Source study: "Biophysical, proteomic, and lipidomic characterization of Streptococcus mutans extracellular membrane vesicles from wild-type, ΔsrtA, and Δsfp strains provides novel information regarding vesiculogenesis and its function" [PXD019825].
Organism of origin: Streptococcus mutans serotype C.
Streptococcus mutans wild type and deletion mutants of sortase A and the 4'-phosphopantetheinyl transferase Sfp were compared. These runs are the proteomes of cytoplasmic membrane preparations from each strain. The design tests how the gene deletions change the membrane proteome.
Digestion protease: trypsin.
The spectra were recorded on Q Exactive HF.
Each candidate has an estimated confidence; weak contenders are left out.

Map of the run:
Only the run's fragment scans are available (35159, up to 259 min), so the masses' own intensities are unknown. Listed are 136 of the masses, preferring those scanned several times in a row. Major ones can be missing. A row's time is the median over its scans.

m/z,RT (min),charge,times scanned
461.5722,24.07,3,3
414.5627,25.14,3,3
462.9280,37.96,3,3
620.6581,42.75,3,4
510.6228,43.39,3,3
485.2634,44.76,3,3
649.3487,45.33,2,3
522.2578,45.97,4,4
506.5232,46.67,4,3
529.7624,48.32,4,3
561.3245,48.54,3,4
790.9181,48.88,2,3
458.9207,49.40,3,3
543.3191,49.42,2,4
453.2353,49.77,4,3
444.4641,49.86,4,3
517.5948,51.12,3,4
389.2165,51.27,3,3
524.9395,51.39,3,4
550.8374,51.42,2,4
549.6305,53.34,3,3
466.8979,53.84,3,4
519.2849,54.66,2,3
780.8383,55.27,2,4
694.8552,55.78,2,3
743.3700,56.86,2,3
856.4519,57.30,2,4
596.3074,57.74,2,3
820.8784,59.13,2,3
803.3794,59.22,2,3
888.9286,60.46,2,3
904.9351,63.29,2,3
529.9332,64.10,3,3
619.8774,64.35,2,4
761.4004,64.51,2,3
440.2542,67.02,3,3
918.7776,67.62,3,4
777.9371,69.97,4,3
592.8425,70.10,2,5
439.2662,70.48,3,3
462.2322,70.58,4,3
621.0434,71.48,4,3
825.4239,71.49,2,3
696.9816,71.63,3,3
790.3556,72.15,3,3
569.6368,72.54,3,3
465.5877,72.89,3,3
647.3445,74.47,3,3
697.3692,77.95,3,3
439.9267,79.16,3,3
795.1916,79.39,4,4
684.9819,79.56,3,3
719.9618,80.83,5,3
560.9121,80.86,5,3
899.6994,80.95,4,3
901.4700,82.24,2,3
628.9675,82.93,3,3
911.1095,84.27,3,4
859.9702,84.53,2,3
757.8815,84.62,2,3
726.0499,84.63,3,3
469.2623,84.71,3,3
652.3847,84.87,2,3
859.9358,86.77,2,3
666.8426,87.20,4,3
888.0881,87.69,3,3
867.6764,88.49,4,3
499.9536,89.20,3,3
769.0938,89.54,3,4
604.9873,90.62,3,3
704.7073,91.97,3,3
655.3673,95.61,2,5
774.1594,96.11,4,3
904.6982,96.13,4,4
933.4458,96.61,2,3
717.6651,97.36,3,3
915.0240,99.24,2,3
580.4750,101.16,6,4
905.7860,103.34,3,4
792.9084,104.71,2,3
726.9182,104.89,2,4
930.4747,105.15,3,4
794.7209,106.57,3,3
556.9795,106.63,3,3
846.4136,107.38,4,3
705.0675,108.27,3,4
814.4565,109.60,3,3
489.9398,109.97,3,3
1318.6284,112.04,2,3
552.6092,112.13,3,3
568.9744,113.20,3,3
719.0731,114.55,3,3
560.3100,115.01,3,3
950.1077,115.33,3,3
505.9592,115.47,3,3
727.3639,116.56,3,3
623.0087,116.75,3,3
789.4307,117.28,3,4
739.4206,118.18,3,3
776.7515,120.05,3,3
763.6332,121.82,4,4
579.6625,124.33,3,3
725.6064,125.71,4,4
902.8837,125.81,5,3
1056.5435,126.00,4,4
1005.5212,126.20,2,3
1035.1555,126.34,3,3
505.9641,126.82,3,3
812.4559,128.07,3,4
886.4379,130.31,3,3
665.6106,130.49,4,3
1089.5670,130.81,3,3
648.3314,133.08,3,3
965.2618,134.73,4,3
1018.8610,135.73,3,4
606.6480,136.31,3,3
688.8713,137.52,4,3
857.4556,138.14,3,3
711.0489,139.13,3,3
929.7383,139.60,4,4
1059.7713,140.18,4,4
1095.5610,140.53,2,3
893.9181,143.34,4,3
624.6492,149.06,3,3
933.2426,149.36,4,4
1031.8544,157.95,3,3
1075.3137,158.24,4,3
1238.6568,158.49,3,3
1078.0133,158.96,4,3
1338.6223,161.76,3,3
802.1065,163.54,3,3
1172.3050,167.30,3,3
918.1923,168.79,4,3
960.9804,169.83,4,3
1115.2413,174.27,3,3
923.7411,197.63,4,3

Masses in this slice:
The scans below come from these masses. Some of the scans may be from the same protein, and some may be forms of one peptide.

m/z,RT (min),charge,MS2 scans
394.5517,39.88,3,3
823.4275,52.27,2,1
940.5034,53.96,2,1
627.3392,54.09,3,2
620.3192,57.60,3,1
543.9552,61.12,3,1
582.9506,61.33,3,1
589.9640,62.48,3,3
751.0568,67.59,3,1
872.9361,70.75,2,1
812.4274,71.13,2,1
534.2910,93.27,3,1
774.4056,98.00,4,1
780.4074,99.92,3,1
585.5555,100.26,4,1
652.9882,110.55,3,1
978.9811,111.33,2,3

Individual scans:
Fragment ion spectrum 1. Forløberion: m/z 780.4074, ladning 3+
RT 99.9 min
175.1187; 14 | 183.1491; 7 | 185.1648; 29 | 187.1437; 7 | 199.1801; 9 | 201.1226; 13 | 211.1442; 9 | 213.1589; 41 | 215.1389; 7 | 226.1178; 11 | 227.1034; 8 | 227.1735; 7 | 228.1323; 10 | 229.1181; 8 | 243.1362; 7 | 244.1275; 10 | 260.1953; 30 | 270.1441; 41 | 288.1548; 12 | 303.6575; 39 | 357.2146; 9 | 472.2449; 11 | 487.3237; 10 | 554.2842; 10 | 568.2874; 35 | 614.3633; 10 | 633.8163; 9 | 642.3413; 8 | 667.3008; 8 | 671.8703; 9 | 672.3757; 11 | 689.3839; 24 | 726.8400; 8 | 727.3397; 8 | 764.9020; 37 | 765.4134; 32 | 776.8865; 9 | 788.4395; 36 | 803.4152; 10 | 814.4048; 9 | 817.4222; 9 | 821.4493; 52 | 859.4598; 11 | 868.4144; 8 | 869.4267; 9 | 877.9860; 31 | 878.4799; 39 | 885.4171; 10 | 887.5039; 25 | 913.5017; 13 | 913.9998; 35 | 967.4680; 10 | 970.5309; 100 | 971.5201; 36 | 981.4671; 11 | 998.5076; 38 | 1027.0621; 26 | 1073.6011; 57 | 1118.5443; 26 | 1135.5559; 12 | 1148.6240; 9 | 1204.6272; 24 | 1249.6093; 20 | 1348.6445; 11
Matched peaks: 260.1953: y2 +LK, 187.1437: y3²⁺ +L, 487.3237: y4 +N, 689.3839: y6 +SD, 788.4395: y7 +V, 887.5039: y8 +V, 1073.6011: y9 +W, 1204.6272: y10 +M, 244.1275: b2 +KD, 357.2146: b3 +L, 472.2449: b4 +D, 885.4171: b8, 998.5076: b9 +I, 1135.5559: b10 +H, 568.2874: b10²⁺, 633.8163: b11²⁺ +M, 726.8400: b12²⁺ +W, 869.4267: b15²⁺ +VVS, 226.1178: b2-H2O, 227.1034: b2-NH3, 868.4144: b8-NH3, 981.4671: b9-NH3, 1118.5443: b10-NH3, 1249.6093: b11-NH3, 727.3397: b12²⁺ isotope
Candidate peptides:
1. KDLDIENGIHMWVVSDNLLK: 0.99
From: Aspartate-semialdehyde dehydrogenase (asd, P10539)

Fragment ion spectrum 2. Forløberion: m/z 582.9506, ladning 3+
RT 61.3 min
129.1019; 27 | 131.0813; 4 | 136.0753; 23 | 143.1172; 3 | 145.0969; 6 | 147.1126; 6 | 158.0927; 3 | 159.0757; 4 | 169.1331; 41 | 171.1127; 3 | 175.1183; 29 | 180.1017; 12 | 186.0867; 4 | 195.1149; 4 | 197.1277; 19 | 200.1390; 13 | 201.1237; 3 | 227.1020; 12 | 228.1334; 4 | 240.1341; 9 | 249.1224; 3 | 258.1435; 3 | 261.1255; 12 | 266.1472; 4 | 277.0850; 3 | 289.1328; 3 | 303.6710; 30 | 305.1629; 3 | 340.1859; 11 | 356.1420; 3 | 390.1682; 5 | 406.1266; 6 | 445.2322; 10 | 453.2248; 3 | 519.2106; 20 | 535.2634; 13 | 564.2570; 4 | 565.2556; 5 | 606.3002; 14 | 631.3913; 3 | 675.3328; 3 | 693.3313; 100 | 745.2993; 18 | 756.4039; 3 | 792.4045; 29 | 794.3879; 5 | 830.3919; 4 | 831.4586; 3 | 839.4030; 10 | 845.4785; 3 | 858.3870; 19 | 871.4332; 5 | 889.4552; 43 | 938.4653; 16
Matched peaks: 175.1183: y1 +R, 535.2634: y4 +TC(cam)V, 606.3002: y5 +A, 693.3313: y6 +S, 792.4045: y7 +V, 889.4552: y8 +P, 445.2322: y8²⁺, 261.1255: b2 +IM(ox), 390.1682: b3 +E, 519.2106: b4 +E, 745.2993: b6 +PE, 858.3870: b7 +L, 158.0927: y1-NH3, 197.1277: b2-CH4SO, 794.3879: b7-CH4SO, 830.3919: a7, 131.0813: SA-CO internal, 159.0757: SA internal, 227.1020: EP internal, 240.1341: VSA-H2O internal, 258.1435: VSA internal, 277.0850: M(ox)E internal, 340.1859: PEL internal, 356.1420: EEP internal, 406.1266: M(ox)EE internal
Candidate peptides:
1. IM(ox)EEPELPVSATC(cam)VR: 0.99
From: Aspartate-semialdehyde dehydrogenase (asd, P10539)

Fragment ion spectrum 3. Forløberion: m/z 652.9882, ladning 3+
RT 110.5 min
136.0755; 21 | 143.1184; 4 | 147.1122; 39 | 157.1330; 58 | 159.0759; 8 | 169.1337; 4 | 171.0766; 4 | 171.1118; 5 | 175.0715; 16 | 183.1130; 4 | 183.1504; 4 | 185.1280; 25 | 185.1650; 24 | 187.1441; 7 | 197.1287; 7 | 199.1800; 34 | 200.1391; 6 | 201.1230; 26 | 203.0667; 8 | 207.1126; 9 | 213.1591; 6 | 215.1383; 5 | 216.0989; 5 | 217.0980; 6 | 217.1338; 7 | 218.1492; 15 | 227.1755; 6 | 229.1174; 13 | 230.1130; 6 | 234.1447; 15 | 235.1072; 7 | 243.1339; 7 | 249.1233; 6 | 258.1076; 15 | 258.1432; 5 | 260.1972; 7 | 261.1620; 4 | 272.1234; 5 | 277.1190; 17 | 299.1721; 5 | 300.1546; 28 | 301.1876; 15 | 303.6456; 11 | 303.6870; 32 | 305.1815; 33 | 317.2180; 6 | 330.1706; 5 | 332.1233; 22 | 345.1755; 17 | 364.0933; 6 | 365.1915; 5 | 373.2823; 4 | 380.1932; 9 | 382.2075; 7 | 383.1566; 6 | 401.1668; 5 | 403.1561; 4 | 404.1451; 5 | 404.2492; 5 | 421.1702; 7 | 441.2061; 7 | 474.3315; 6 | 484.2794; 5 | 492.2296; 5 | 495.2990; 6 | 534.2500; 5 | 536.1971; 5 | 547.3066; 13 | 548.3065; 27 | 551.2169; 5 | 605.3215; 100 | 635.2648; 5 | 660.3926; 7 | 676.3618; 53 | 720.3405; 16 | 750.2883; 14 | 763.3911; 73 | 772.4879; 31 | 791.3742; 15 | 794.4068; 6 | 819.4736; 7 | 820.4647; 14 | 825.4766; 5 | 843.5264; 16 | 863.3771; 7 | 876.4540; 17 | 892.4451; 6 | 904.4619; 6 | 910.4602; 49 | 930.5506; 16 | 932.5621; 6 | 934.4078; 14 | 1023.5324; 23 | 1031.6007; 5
Matched peaks: 147.1122: y1 +K, 218.1492: y2 +A, 305.1815: y3 +S, 404.2492: y4 +V, 548.3065: y6 +GS, 605.3215: y7 +G, 676.3618: y8 +A, 763.3911: y9 +S, 910.4602: y10 +F, 1023.5324: y11 +L, 203.0667: b2 +DS, 536.1971: b5 +FEG, 635.2648: b6 +V, 750.2883: b7 +D, 863.3771: b8 +I, 934.4078: b9 +A, 200.1391: y2-H2O, 201.1230: y2-NH3, 330.1706: y8-NH3²⁺, 892.4451: y10-H2O, 332.1233: b3-H2O, 175.0715: a2, 157.1330: IA-CO internal, 159.0759: SA internal, 185.1280: IA internal, 207.1126: SF-CO internal, 216.0989: SAG internal, 217.0980: SF-H2O internal, 229.1174: DI internal, 235.1072: SF internal, 249.1233: FE-CO internal, 258.1432: VSA internal, 272.1234: GVD internal, 277.1190: FE internal, 300.1546: DIA internal, 345.1755: SVSA internal, 401.1668: EGVD internal, 421.1702: SFEG internal
Candidate peptides:
1. DSFEGVDIALFSAGGSVSAK: 0.99
From: Aspartate-semialdehyde dehydrogenase (asd, P10539)

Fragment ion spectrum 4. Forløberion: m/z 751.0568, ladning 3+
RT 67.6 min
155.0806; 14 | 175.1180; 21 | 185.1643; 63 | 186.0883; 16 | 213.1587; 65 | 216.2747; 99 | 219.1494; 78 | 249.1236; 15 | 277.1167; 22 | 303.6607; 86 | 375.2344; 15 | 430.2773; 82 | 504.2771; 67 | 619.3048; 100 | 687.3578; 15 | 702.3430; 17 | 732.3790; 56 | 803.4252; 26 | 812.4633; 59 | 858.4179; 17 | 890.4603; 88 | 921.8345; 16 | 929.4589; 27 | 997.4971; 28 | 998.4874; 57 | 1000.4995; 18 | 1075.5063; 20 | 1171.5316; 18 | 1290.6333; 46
Matched peaks: 175.1180: y1 +R, 375.2344: y3 +TV, 504.2771: y4 +E, 619.3048: y5 +N(deam), 732.3790: y6 +I, 803.4252: y7 +A, 890.4603: y8 +S, 1290.6333: y13, 213.1587: b2 +VI, 1000.4995: y9-H2O, 185.1643: a2, 186.0883: GQ internal
Candidate peptides:
1. VIVSTYQAVSGAGQSAIN(deam)ETVR: 0.90
From: Aspartate-semialdehyde dehydrogenase (asd, P10539)

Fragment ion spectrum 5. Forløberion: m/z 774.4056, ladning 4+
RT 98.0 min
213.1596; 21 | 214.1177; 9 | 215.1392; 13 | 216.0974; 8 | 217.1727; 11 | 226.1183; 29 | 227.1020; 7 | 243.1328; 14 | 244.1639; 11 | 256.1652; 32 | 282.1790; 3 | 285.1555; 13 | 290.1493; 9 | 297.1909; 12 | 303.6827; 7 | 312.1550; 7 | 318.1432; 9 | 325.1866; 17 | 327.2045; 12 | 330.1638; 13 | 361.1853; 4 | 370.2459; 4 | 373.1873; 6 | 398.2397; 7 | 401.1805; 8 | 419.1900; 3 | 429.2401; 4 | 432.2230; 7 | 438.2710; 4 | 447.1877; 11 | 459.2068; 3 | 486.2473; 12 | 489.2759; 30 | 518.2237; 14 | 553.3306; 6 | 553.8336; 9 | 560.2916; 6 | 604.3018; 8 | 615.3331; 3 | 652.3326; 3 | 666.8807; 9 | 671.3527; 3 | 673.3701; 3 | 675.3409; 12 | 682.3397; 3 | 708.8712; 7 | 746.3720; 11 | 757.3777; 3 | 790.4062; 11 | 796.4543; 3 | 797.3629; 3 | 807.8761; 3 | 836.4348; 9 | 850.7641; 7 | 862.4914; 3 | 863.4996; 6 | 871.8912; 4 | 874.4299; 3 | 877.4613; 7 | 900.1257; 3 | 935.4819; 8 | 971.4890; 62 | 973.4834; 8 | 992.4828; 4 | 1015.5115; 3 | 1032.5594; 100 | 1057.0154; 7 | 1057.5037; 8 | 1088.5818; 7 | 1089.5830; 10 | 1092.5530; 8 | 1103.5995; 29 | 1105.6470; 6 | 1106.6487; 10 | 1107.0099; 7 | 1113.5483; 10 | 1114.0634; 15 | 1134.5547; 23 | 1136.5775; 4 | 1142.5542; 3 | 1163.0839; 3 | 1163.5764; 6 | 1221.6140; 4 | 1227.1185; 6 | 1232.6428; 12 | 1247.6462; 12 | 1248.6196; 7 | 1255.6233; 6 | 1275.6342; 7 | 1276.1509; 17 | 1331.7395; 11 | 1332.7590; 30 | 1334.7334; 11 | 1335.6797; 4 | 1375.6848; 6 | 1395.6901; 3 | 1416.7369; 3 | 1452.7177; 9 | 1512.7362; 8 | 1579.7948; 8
Matched peaks: 489.2759: y5, 604.3018: y6 +N(deam), 675.3409: y7 +A, 746.3720: y8 +A, 874.4299: y9 +Q, 971.4890: y10 +P, 486.2473: y10²⁺, 1134.5547: y11 +Y, 1247.6462: y12 +I, 1375.6848: y13 +Q, 1512.7362: y14 +H, 877.4613: y16²⁺ +IK, 992.4828: y18²⁺ +DD, 1057.0154: y19²⁺ +E, 1113.5483: y20²⁺ +L, 1163.0839: y21²⁺ +V, 1227.1185: y23²⁺ +GA, 1275.6342: y24²⁺ +P, 850.7641: y24³⁺, 256.1652: b3 +AAI, 327.2045: b4 +A, 398.2397: b5 +A, 370.2459: a5, 226.1183: PGA internal, 290.1493: AAF internal, 325.1866: PGAV internal, 373.1873: AFPG internal, 438.2710: PGAVL internal, 1163.5764: y21²⁺ isotope
Candidate peptides:
1. AAIAAFPGAVLEDDIKHQIYPQAAN(deam)AVGSR: 0.99
From: Aspartate-semialdehyde dehydrogenase (asd, P10539)

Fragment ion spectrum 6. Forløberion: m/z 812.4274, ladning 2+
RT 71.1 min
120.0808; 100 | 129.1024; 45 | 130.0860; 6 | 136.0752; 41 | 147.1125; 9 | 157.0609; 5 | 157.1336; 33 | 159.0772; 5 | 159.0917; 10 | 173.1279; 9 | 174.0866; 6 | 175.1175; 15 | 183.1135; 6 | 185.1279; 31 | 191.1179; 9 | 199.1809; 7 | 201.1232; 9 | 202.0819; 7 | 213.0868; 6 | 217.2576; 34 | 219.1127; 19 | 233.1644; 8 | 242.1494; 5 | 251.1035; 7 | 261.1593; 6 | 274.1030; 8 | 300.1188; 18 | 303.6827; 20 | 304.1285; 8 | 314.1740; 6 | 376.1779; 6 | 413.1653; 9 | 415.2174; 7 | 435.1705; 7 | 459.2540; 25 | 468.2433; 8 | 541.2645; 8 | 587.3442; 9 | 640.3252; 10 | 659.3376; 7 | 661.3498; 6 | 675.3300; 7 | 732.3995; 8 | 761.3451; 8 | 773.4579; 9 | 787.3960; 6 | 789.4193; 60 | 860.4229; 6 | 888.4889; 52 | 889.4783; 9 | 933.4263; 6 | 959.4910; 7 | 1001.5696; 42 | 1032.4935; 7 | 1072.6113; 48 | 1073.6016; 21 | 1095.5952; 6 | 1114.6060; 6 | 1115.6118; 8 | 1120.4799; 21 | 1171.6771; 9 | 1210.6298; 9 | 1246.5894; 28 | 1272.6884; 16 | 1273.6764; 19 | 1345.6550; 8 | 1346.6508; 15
Matched peaks: 175.1175: y1 +R, 732.3995: y8, 789.4193: y9 +G, 888.4889: y10 +V, 1001.5696: y11 +I, 1072.6113: y12 +A, 1171.6771: y13 +V, 435.1705: b4-H2O, 136.0752: Imm-Y
Candidate peptides:
1. MGYTVAIVGATGAVGTR: 0.99
From: Aspartate-semialdehyde dehydrogenase (asd, P10539)

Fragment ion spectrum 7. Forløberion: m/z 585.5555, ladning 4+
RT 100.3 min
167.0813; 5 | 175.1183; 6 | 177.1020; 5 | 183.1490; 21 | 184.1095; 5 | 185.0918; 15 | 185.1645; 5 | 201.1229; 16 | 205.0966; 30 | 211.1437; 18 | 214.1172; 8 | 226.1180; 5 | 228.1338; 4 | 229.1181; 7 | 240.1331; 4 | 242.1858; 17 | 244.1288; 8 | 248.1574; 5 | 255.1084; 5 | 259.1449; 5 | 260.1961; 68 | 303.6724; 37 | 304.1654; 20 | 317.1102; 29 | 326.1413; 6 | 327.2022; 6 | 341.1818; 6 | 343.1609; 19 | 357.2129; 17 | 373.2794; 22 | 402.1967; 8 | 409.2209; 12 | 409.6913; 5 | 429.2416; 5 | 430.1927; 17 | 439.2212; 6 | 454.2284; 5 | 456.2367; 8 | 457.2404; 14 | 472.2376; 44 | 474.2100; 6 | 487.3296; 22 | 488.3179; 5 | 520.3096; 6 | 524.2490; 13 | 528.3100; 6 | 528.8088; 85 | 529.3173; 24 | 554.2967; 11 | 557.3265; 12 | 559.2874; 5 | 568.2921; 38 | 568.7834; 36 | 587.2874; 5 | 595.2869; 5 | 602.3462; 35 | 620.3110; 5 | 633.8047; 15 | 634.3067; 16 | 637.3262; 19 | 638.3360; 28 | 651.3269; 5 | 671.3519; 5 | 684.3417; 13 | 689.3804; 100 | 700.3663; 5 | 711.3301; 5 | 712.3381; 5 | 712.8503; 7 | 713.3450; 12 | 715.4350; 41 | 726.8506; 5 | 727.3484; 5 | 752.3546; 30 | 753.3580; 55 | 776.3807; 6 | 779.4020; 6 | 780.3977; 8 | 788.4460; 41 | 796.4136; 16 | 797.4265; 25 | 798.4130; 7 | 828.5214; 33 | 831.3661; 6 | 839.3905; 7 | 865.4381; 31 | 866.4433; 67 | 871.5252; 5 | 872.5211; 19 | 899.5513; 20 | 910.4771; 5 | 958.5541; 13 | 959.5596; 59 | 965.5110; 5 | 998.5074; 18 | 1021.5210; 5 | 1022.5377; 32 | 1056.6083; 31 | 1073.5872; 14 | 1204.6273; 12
Same neutral mass as scan 1, in a different charge state and at about the same time. Shared peaks include that scan's b11²⁺, b12²⁺, y2, y4, y6, y7, y9 and y10.
Matched peaks: 260.1961: y2 +LK, 373.2794: y3 +L, 487.3296: y4 +N, 602.3462: y5 +D, 689.3804: y6 +S, 788.4460: y7 +V, 1073.5872: y9 +WV, 1204.6273: y10 +M, 671.3519: y11²⁺ +H, 244.1288: b2 +KD, 357.2129: b3 +L, 472.2376: b4 +D, 998.5074: b9, 568.2921: b10²⁺ +H, 633.8047: b11²⁺ +M, 726.8506: b12²⁺ +W, 776.3807: b13²⁺ +V, 242.1858: y2-H2O, 226.1180: b2-H2O, 454.2284: b4-H2O, 559.2874: b10-H2O²⁺, 317.1102: SDN internal, 343.1609: DNL internal, 430.1927: SDNL internal, 634.3067: b11²⁺ isotope, 727.3484: b12²⁺ isotope
Candidate peptides:
1. KDLDIENGIHMWVVSDNLLK: 0.99
From: Aspartate-semialdehyde dehydrogenase (asd, P10539)

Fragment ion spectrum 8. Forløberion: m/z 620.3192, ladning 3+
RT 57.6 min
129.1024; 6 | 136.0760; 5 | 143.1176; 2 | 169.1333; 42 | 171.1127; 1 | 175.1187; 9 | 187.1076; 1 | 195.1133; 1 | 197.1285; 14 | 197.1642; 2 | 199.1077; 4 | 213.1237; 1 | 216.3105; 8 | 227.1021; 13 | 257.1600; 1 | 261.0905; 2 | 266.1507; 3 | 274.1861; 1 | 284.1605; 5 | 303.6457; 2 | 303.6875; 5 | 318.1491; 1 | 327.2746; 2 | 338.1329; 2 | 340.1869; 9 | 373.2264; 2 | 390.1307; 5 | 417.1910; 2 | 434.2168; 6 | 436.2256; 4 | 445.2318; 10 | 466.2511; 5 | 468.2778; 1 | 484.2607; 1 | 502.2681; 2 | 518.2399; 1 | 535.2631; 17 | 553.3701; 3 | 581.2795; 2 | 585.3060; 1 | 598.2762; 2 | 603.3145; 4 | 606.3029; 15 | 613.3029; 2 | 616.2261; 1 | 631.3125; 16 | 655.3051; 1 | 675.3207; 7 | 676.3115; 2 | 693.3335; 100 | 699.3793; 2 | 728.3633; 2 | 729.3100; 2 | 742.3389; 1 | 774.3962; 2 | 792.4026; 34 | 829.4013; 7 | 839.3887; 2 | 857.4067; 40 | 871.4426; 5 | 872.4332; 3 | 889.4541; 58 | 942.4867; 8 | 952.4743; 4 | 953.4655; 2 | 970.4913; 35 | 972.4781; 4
Against scan 2, this peptide measures about 112.11 Da heavier. Shared peaks include scan 2's y1, y4, y5, y6, y7, y8 and y8²⁺. Moved by the same mass: scan 2's b2 to 373.2264 (b3 here), b3 to 502.2681 (b4 here), b4 to 631.3125 (b5 here), b6 to 857.4067 (b7 here), b7 to 970.4913 (b8 here).
Matched peaks: 175.1187: y1 +R, 274.1861: y2 +V, 434.2168: y3 +C(cam), 535.2631: y4 +T, 606.3029: y5 +A, 693.3335: y6 +S, 792.4026: y7 +V, 889.4541: y8 +P, 445.2318: y8²⁺, 373.2264: b3 +KIM, 502.2681: b4 +E, 631.3125: b5 +E, 728.3633: b6 +P, 857.4067: b7 +E, 970.4913: b8 +L, 257.1600: y2-NH3, 417.1910: y3-NH3, 518.2399: y4-NH3, 675.3207: y6-H2O, 676.3115: y6-NH3, 774.3962: y7-H2O, 871.4426: y8-H2O, 872.4332: y8-NH3, 436.2256: y8-H2O²⁺, 484.2607: b4-H2O, 613.3029: b5-H2O, 839.3887: b7-H2O, 952.4743: b8-H2O, 953.4655: b8-NH3, 603.3145: a5, 169.1333: PV-CO internal, 187.1076: VS internal, 197.1285: PV internal, 199.1077: EP-CO internal, 227.1021: EP internal, 261.0905: ME internal, 266.1507: PVS-H2O internal, 284.1605: PVS internal, 340.1869: PEL internal, 390.1307: MEE internal
Candidate peptides:
1. KIMEEPELPVSATC(cam)VR: 0.99
From: Aspartate-semialdehyde dehydrogenase (asd, P10539)

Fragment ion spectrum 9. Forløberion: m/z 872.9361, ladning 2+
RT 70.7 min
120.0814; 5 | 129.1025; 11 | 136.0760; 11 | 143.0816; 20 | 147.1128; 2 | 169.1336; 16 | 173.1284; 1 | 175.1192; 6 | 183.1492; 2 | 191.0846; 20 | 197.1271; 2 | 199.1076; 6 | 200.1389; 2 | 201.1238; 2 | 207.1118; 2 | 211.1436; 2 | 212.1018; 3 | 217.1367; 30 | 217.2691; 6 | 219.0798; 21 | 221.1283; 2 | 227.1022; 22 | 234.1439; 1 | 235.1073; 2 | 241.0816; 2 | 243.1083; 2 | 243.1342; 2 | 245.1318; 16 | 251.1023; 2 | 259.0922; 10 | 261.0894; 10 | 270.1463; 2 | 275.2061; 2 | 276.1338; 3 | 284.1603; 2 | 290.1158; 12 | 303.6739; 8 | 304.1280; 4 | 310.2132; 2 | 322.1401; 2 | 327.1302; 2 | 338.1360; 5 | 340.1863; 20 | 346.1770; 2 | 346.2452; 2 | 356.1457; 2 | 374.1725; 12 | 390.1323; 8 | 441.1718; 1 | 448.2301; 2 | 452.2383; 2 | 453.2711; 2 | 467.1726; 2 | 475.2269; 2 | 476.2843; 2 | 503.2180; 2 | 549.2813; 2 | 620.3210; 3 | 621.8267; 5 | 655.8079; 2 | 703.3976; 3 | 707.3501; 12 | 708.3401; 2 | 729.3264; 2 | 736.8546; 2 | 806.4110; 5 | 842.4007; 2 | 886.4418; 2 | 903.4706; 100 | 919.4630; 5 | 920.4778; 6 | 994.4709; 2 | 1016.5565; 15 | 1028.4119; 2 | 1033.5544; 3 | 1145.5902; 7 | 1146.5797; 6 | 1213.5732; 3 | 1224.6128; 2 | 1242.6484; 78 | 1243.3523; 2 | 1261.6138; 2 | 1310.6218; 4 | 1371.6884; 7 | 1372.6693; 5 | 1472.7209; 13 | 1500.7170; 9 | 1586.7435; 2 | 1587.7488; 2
Matched peaks: 175.1192: y1 +R, 448.2301: y3 +C(pam)V, 549.2813: y4 +T, 620.3210: y5 +A, 707.3501: y6 +S, 806.4110: y7 +V, 903.4706: y8 +P, 452.2383: y8²⁺, 1016.5565: y9 +L, 1145.5902: y10 +E, 1242.6484: y11 +P, 621.8267: y11²⁺, 1371.6884: y12 +E, 1500.7170: y13 +E, 245.1318: b2 +IM, 374.1725: b3 +E, 503.2180: b4 +E, 842.4007: b7 +PEL, 886.4418: y8-NH3, 217.1367: a2, 346.1770: a3, 169.1336: PV-CO internal, 183.1492: LP-CO internal, 197.1271: PV internal, 199.1076: EP-CO internal, 211.1436: LP internal, 227.1022: EP internal, 241.0816: EE-H2O internal, 243.1342: EL internal, 259.0922: EE internal, 261.0894: ME internal, 284.1603: PVS internal, 310.2132: LPV internal, 338.1360: EEP-H2O internal, 340.1863: PEL internal, 356.1457: EEP internal, 390.1323: MEE internal
Candidate peptides:
1. IMEEPELPVSATC(pam)VR: 0.75
2. something unlisted: 0.25
From: Aspartate-semialdehyde dehydrogenase (asd, P10539), if the peptide is right

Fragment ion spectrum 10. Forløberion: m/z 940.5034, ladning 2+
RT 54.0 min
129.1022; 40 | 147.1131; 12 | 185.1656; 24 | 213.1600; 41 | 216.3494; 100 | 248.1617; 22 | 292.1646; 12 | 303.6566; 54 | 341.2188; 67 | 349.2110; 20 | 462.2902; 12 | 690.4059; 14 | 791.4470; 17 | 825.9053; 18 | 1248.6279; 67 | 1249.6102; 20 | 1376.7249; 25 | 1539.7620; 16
Matched peaks: 147.1131: y1 +K, 248.1617: y2 +T, 349.2110: y3 +T, 462.2902: y4 +L, 690.4059: y6 +VE, 791.4470: y7 +T, 1248.6279: y11, 1376.7249: y12 +K, 1539.7620: y13 +Y, 213.1600: b2 +VL, 341.2188: b3 +Q, 129.1022: y1-H2O, 825.9053: y14-NH3²⁺, 185.1656: a2, 292.1646: YK internal
Candidate peptides:
1. VLQYKDQDVTVELTTK: 0.99
From: Aspartate-semialdehyde dehydrogenase (asd, P10539)

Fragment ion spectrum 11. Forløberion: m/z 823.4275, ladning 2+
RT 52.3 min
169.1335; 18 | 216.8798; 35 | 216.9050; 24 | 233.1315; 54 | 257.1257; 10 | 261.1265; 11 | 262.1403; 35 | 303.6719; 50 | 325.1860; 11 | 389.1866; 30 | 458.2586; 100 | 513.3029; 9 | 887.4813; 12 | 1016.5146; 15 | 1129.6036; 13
Matched peaks: 262.1403: y2 +DK, 458.2586: y4 +PV, 887.4813: y8, 1016.5146: y9 +E, 1129.6036: y10 +L, 261.1265: b2 +M(ox)I, 389.1866: b3 +Q, 325.1860: b3-CH4SO, 233.1315: a2, 257.1257: QQ internal
Candidate peptides:
1. M(ox)IQQLEQSTLPVDK: 0.99
From: Aspartate-semialdehyde dehydrogenase (asd, P10539)

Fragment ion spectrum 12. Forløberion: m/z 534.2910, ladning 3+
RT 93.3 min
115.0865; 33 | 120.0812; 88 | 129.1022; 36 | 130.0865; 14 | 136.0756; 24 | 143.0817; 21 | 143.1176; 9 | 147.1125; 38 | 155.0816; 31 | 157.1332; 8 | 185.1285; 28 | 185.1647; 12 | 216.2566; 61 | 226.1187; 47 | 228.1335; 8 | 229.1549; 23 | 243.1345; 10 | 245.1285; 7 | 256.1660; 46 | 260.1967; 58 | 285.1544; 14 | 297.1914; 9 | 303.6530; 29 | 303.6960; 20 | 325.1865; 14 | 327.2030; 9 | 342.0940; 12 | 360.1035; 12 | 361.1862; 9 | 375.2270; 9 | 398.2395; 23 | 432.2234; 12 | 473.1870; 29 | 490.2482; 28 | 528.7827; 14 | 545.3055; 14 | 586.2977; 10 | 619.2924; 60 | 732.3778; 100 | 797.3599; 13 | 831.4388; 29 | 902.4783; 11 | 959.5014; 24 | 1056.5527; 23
Against scan 5, the neutral mass is about 1493.74 Da lighter. Recurring here: that scan's b3, b4 and b5.
Matched peaks: 147.1125: y1 +K, 260.1967: y2 +I, 375.2270: y3 +D, 490.2482: y4 +D, 619.2924: y5 +E, 732.3778: y6 +L, 831.4388: y7 +V, 902.4783: y8 +A, 959.5014: y9 +G, 1056.5527: y10 +P, 528.7827: y10²⁺, 143.0817: b2 +AA, 256.1660: b3 +I, 327.2030: b4 +A, 398.2395: b5 +A, 545.3055: b6 +F, 129.1022: y1-H2O, 130.0865: y1-NH3, 115.0865: a2, 155.0816: PG internal, 157.1332: AI-CO internal, 185.1285: AI internal, 226.1187: PGA internal, 228.1335: GAV internal, 243.1345: LE internal, 245.1285: FP internal, 325.1865: PGAV internal, 342.0940: EDD-H2O internal, 360.1035: EDD internal, 473.1870: LEDD internal, 120.0812: Imm-F
Candidate peptides:
1. AAIAAFPGAVLEDDIK: 0.99
From: Aspartate-semialdehyde dehydrogenase (asd, P10539)

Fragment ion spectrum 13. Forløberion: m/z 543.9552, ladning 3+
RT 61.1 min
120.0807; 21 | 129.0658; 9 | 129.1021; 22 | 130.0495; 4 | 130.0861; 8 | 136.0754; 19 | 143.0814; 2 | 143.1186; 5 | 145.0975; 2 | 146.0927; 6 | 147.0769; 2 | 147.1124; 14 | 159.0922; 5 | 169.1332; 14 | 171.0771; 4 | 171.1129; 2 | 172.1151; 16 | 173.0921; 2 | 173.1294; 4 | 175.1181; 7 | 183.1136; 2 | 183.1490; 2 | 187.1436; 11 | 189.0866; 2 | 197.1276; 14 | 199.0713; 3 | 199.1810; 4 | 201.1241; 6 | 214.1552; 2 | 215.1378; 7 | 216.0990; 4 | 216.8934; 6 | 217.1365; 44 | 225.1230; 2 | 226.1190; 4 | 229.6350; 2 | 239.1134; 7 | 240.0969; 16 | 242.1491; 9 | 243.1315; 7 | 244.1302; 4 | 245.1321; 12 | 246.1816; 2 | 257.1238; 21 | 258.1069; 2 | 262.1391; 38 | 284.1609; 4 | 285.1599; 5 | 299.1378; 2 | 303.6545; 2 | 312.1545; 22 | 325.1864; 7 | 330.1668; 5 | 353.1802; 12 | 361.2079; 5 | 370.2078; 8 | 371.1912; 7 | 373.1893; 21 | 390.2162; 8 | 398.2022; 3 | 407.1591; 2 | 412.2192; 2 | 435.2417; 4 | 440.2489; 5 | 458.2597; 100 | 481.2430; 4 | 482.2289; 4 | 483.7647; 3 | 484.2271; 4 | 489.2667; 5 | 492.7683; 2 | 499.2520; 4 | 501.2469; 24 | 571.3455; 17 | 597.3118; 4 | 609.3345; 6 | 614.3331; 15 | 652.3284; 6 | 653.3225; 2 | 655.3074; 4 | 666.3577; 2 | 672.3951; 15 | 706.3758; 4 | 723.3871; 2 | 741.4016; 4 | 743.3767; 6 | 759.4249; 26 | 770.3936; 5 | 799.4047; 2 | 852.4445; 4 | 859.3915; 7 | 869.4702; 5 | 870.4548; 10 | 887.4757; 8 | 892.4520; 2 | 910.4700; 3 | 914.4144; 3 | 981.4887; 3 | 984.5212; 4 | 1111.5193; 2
Compared with scan 11, the neutral mass is about 16.00 Da lighter. The peaks in common include that scan's y2, y4 and y8. Moved by the same mass: scan 11's b2 to 245.1321, b3 to 373.1893.
Matched peaks: 147.1124: y1 +K, 262.1391: y2 +D, 361.2079: y3 +V, 458.2597: y4 +P, 229.6350: y4²⁺, 571.3455: y5 +L, 672.3951: y6 +T, 759.4249: y7 +S, 887.4757: y8 +Q, 245.1321: b2 +MI, 373.1893: b3 +Q, 501.2469: b4 +Q, 614.3331: b5 +L, 743.3767: b6 +E, 129.1021: y1-H2O, 130.0861: y1-NH3, 244.1302: y2-H2O, 440.2489: y4-H2O, 869.4702: y8-H2O, 870.4548: y8-NH3, 435.2417: y8-H2O²⁺, 484.2271: b4-NH3, 597.3118: b5-NH3, 217.1365: a2, 169.1332: PV-CO internal, 171.0771: ST-H2O internal, 187.1436: TL-CO internal, 189.0866: ST internal, 197.1276: PV internal, 214.1552: IQ-CO internal, 215.1378: TL internal, 216.0990: QS internal, 225.1230: LE-H2O internal, 240.0969: EQ-H2O internal, 242.1491: IQ internal, 243.1315: LE internal, 257.1238: QQ internal, 258.1069: EQ internal, 312.1545: PVD internal, 353.1802: QLE-H2O internal, 370.2078: IQQ internal, 371.1912: QLE internal, 499.2520: QQLE internal
Candidate peptides:
1. MIQQLEQSTLPVDK: 0.99
From: Aspartate-semialdehyde dehydrogenase (asd, P10539)

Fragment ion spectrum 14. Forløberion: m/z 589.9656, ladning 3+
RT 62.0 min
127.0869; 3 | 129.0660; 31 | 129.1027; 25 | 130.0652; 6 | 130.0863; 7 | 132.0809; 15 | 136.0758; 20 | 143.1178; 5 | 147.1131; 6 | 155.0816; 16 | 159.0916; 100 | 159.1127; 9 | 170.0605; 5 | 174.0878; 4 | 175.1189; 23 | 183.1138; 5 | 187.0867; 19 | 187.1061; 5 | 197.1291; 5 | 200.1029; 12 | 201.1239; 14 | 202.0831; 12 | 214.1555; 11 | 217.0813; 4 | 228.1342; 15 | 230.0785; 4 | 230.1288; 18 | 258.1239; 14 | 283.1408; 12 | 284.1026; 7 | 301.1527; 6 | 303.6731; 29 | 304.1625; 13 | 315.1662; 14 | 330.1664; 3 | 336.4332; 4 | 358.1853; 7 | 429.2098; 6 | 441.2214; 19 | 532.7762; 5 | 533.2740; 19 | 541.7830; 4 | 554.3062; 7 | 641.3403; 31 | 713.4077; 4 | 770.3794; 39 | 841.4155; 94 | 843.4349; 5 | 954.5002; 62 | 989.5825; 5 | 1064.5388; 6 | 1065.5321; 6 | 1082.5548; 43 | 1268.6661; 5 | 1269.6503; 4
Matched peaks: 175.1189: y1 +R, 304.1625: y2 +E, 441.2214: y3 +H, 554.3062: y4 +L, 641.3403: y5 +S, 770.3794: y6 +E, 841.4155: y7 +A, 954.5002: y8 +I, 1082.5548: y9 +Q, 541.7830: y9²⁺, 1268.6661: y11 +SV, 129.0660: b2 +GA, 200.1029: b3 +A, 1064.5388: y9-H2O, 1065.5321: y9-NH3, 532.7762: y9-H2O²⁺, 533.2740: y9-NH3²⁺, 159.1127: SV-CO internal, 174.0878: NS-CO internal, 183.1138: SL-H2O internal, 187.1061: SV internal, 201.1239: SL internal, 202.0831: NS internal, 217.0813: ES internal, 228.1342: VQ internal, 230.1288: AW-CO internal, 258.1239: AW internal, 283.1408: NSV-H2O internal, 301.1527: NSV internal, 315.1662: SVQ internal, 330.1664: ESL internal, 429.2098: NSVQ internal, 159.0916: Imm-W
Candidate peptides:
1. GAAWNSVQIAESLHER: 0.99
From: Aspartate-semialdehyde dehydrogenase (asd, P10539)

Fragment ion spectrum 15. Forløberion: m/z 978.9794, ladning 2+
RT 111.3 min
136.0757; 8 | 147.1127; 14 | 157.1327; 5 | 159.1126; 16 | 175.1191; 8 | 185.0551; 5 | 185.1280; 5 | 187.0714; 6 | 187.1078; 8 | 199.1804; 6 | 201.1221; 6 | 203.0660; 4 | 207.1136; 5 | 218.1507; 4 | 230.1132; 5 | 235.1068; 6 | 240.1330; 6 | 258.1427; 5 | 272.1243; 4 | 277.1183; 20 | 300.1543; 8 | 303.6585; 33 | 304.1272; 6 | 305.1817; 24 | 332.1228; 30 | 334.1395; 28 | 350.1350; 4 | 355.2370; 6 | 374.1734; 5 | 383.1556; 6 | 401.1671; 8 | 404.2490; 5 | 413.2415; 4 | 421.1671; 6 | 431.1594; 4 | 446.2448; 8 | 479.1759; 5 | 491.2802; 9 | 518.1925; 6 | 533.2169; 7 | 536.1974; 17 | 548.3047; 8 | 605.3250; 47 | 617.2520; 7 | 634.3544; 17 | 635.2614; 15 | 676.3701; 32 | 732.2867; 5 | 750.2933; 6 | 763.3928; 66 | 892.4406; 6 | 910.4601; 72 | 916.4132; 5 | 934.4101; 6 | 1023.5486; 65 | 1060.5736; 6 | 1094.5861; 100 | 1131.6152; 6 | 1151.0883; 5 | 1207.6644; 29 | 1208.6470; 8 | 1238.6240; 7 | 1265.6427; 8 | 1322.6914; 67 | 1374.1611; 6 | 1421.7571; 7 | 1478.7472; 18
Same neutral mass as scan 3, in a different charge state. The peaks in common include scan 3's y2, y3, y4, y6, y7, y9, y10 and y11.
Matched peaks: 147.1127: y1 +K, 218.1507: y2 +A, 305.1817: y3 +S, 404.2490: y4 +V, 491.2802: y5 +S, 548.3047: y6 +G, 605.3250: y7 +G, 763.3928: y9 +SA, 910.4601: y10 +F, 1023.5486: y11 +L, 1094.5861: y12 +A, 1207.6644: y13 +I, 1322.6914: y14 +D, 1421.7571: y15 +V, 203.0660: b2 +DS, 350.1350: b3 +F, 479.1759: b4 +E, 536.1974: b5 +G, 635.2614: b6 +V, 750.2933: b7 +D, 934.4101: b9 +IA, 201.1221: y2-NH3, 185.0551: b2-H2O, 332.1228: b3-H2O, 518.1925: b5-H2O, 617.2520: b6-H2O, 732.2867: b7-H2O, 157.1327: IA-CO internal, 159.1126: SV-CO internal, 185.1280: IA internal, 187.0714: EG internal, 187.1078: SV internal, 207.1136: SF-CO internal, 235.1068: SF internal, 240.1330: VSA-H2O internal, 258.1427: VSA internal, 272.1243: GVD internal, 277.1183: FE internal, 300.1543: DIA internal, 334.1395: FEG internal, 401.1671: EGVD internal, 413.2415: DIAL internal
Candidate peptides:
1. DSFEGVDIALFSAGGSVSAK: 0.99
From: Aspartate-semialdehyde dehydrogenase (asd, P10539)

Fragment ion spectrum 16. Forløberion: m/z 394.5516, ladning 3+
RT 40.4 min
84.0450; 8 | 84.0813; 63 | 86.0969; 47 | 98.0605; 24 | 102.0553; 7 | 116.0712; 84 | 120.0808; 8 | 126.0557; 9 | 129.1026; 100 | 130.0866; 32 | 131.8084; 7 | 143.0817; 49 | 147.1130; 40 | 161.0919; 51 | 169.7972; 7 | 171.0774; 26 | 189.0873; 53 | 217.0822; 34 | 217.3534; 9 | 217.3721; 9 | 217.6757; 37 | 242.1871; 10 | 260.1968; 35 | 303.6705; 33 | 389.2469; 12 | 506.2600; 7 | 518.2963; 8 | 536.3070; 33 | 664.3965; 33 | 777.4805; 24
Matched peaks: 147.1130: y1 +K, 260.1968: y2 +L, 536.3070: y4 +FE, 664.3965: y5 +K, 777.4805: y6 +L, 189.0873: b2 +ST, 129.1026: y1-H2O, 130.0866: y1-NH3, 242.1871: y2-H2O, 518.2963: y4-H2O, 171.0774: b2-H2O, 161.0919: a2, 217.0822: SE internal, 84.0450: Imm-E-H2O, 84.0813: Imm-K-NH3, 86.0969: Imm-L/I, 102.0553: Imm-E, 120.0808: Imm-F
Candidate peptides:
1. STSELKFELK: 0.99
From: Aspartate-semialdehyde dehydrogenase (asd, P10539)

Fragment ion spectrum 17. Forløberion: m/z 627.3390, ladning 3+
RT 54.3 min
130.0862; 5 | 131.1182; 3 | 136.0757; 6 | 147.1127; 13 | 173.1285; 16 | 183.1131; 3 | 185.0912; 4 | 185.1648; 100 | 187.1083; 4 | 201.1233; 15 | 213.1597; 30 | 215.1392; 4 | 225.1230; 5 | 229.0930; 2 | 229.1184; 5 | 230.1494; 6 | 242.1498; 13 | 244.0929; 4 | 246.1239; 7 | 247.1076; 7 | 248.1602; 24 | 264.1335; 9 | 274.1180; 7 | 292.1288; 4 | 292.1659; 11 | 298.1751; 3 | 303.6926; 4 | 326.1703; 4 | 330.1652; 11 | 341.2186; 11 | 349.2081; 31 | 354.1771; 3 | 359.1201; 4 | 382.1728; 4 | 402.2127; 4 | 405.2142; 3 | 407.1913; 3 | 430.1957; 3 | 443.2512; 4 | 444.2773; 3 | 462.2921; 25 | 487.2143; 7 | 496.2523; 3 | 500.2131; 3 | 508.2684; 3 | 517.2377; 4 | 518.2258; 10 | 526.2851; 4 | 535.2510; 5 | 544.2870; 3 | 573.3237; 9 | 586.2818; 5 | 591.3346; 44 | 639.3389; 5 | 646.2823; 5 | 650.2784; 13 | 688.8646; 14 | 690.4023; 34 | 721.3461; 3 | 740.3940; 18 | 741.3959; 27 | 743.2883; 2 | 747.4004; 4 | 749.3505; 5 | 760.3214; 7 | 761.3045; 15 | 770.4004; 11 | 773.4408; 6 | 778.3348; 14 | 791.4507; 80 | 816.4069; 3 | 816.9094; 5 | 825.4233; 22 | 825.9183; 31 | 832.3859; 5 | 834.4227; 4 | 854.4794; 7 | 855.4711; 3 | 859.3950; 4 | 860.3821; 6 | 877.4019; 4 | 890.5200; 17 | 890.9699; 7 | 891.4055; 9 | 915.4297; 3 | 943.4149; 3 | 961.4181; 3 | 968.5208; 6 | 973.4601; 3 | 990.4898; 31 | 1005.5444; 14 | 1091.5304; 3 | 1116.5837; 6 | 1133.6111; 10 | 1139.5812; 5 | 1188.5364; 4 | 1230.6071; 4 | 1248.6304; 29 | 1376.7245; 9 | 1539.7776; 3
Same neutral mass as scan 10, in a different charge state and at about the same time. Shared peaks include that scan's y2, y3, y4, y6, y7, y11, y12 and y13.
Matched peaks: 147.1127: y1 +K, 248.1602: y2 +T, 349.2081: y3 +T, 462.2921: y4 +L, 591.3346: y5 +E, 690.4023: y6 +V, 791.4507: y7 +T, 890.5200: y8 +V, 1005.5444: y9 +D, 1133.6111: y10 +Q, 1248.6304: y11 +D, 1376.7245: y12 +K, 688.8646: y12²⁺, 1539.7776: y13 +Y, 770.4004: y13²⁺, 834.4227: y14²⁺ +Q, 890.9699: y15²⁺ +L, 213.1597: b2 +VL, 341.2186: b3 +Q, 747.4004: b6 +YKD, 990.4898: b8 +QD, 130.0862: y1-NH3, 230.1494: y2-H2O, 444.2773: y4-H2O, 573.3237: y5-H2O, 773.4408: y7-H2O, 1116.5837: y10-NH3, 825.4233: y14-H2O²⁺, 825.9183: y14-NH3²⁺, 973.4601: b8-NH3, 185.1648: a2, 173.1285: VT-CO internal, 183.1131: VT-H2O internal, 201.1233: VT internal, 215.1392: LT internal, 229.1184: VE internal, 242.1498: LQ internal, 244.0929: DQ internal, 264.1335: QY-CO internal, 292.1288: QY internal, 292.1659: YK internal, 330.1652: TVE internal, 359.1201: DQD internal, 405.2142: LQY internal, 407.1913: YKD internal, 443.2512: TVEL internal, 487.2143: KDQD internal, 535.2510: QYKD internal, 136.0757: Imm-Y
Candidate peptides:
1. VLQYKDQDVTVELTTK: 0.99
From: Aspartate-semialdehyde dehydrogenase (asd, P10539)

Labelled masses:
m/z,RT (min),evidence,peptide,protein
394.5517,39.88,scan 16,STSELKFELK,asd
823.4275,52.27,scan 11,M(ox)IQQLEQSTLPVDK,asd
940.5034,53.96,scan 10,VLQYKDQDVTVELTTK,asd
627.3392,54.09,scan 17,VLQYKDQDVTVELTTK,asd
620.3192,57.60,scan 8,KIMEEPELPVSATC(cam)VR,asd
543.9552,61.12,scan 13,MIQQLEQSTLPVDK,asd
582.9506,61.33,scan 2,IM(ox)EEPELPVSATC(cam)VR,asd
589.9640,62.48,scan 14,GAAWNSVQIAESLHER,asd
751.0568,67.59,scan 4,VIVSTYQAVSGAGQSAIN(deam)ETVR,asd
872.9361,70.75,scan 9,IMEEPELPVSATC(pam)VR (uncertain),"asd, if the peptide is right"
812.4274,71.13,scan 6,MGYTVAIVGATGAVGTR,asd
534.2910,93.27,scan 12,AAIAAFPGAVLEDDIK,asd
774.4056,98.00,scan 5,AAIAAFPGAVLEDDIKHQIYPQAAN(deam)AVGSR,asd
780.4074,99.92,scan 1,KDLDIENGIHMWVVSDNLLK,asd
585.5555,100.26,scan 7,KDLDIENGIHMWVVSDNLLK,asd
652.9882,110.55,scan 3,DSFEGVDIALFSAGGSVSAK,asd
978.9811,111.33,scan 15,DSFEGVDIALFSAGGSVSAK,asd

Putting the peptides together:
- Scans 1, 2, 3, 4, 5, 6, 7, 8, 10, 11, 12, 13, 14, 15, 16 and 17: 12 peptides of Aspartate-semialdehyde dehydrogenase (asd, P10539). These scans cover residues 1-31, 44-79, 149-170, 230-245, 271-300, 309-344 and 349-358 of its 358 residues. Scan 9 may belong here too.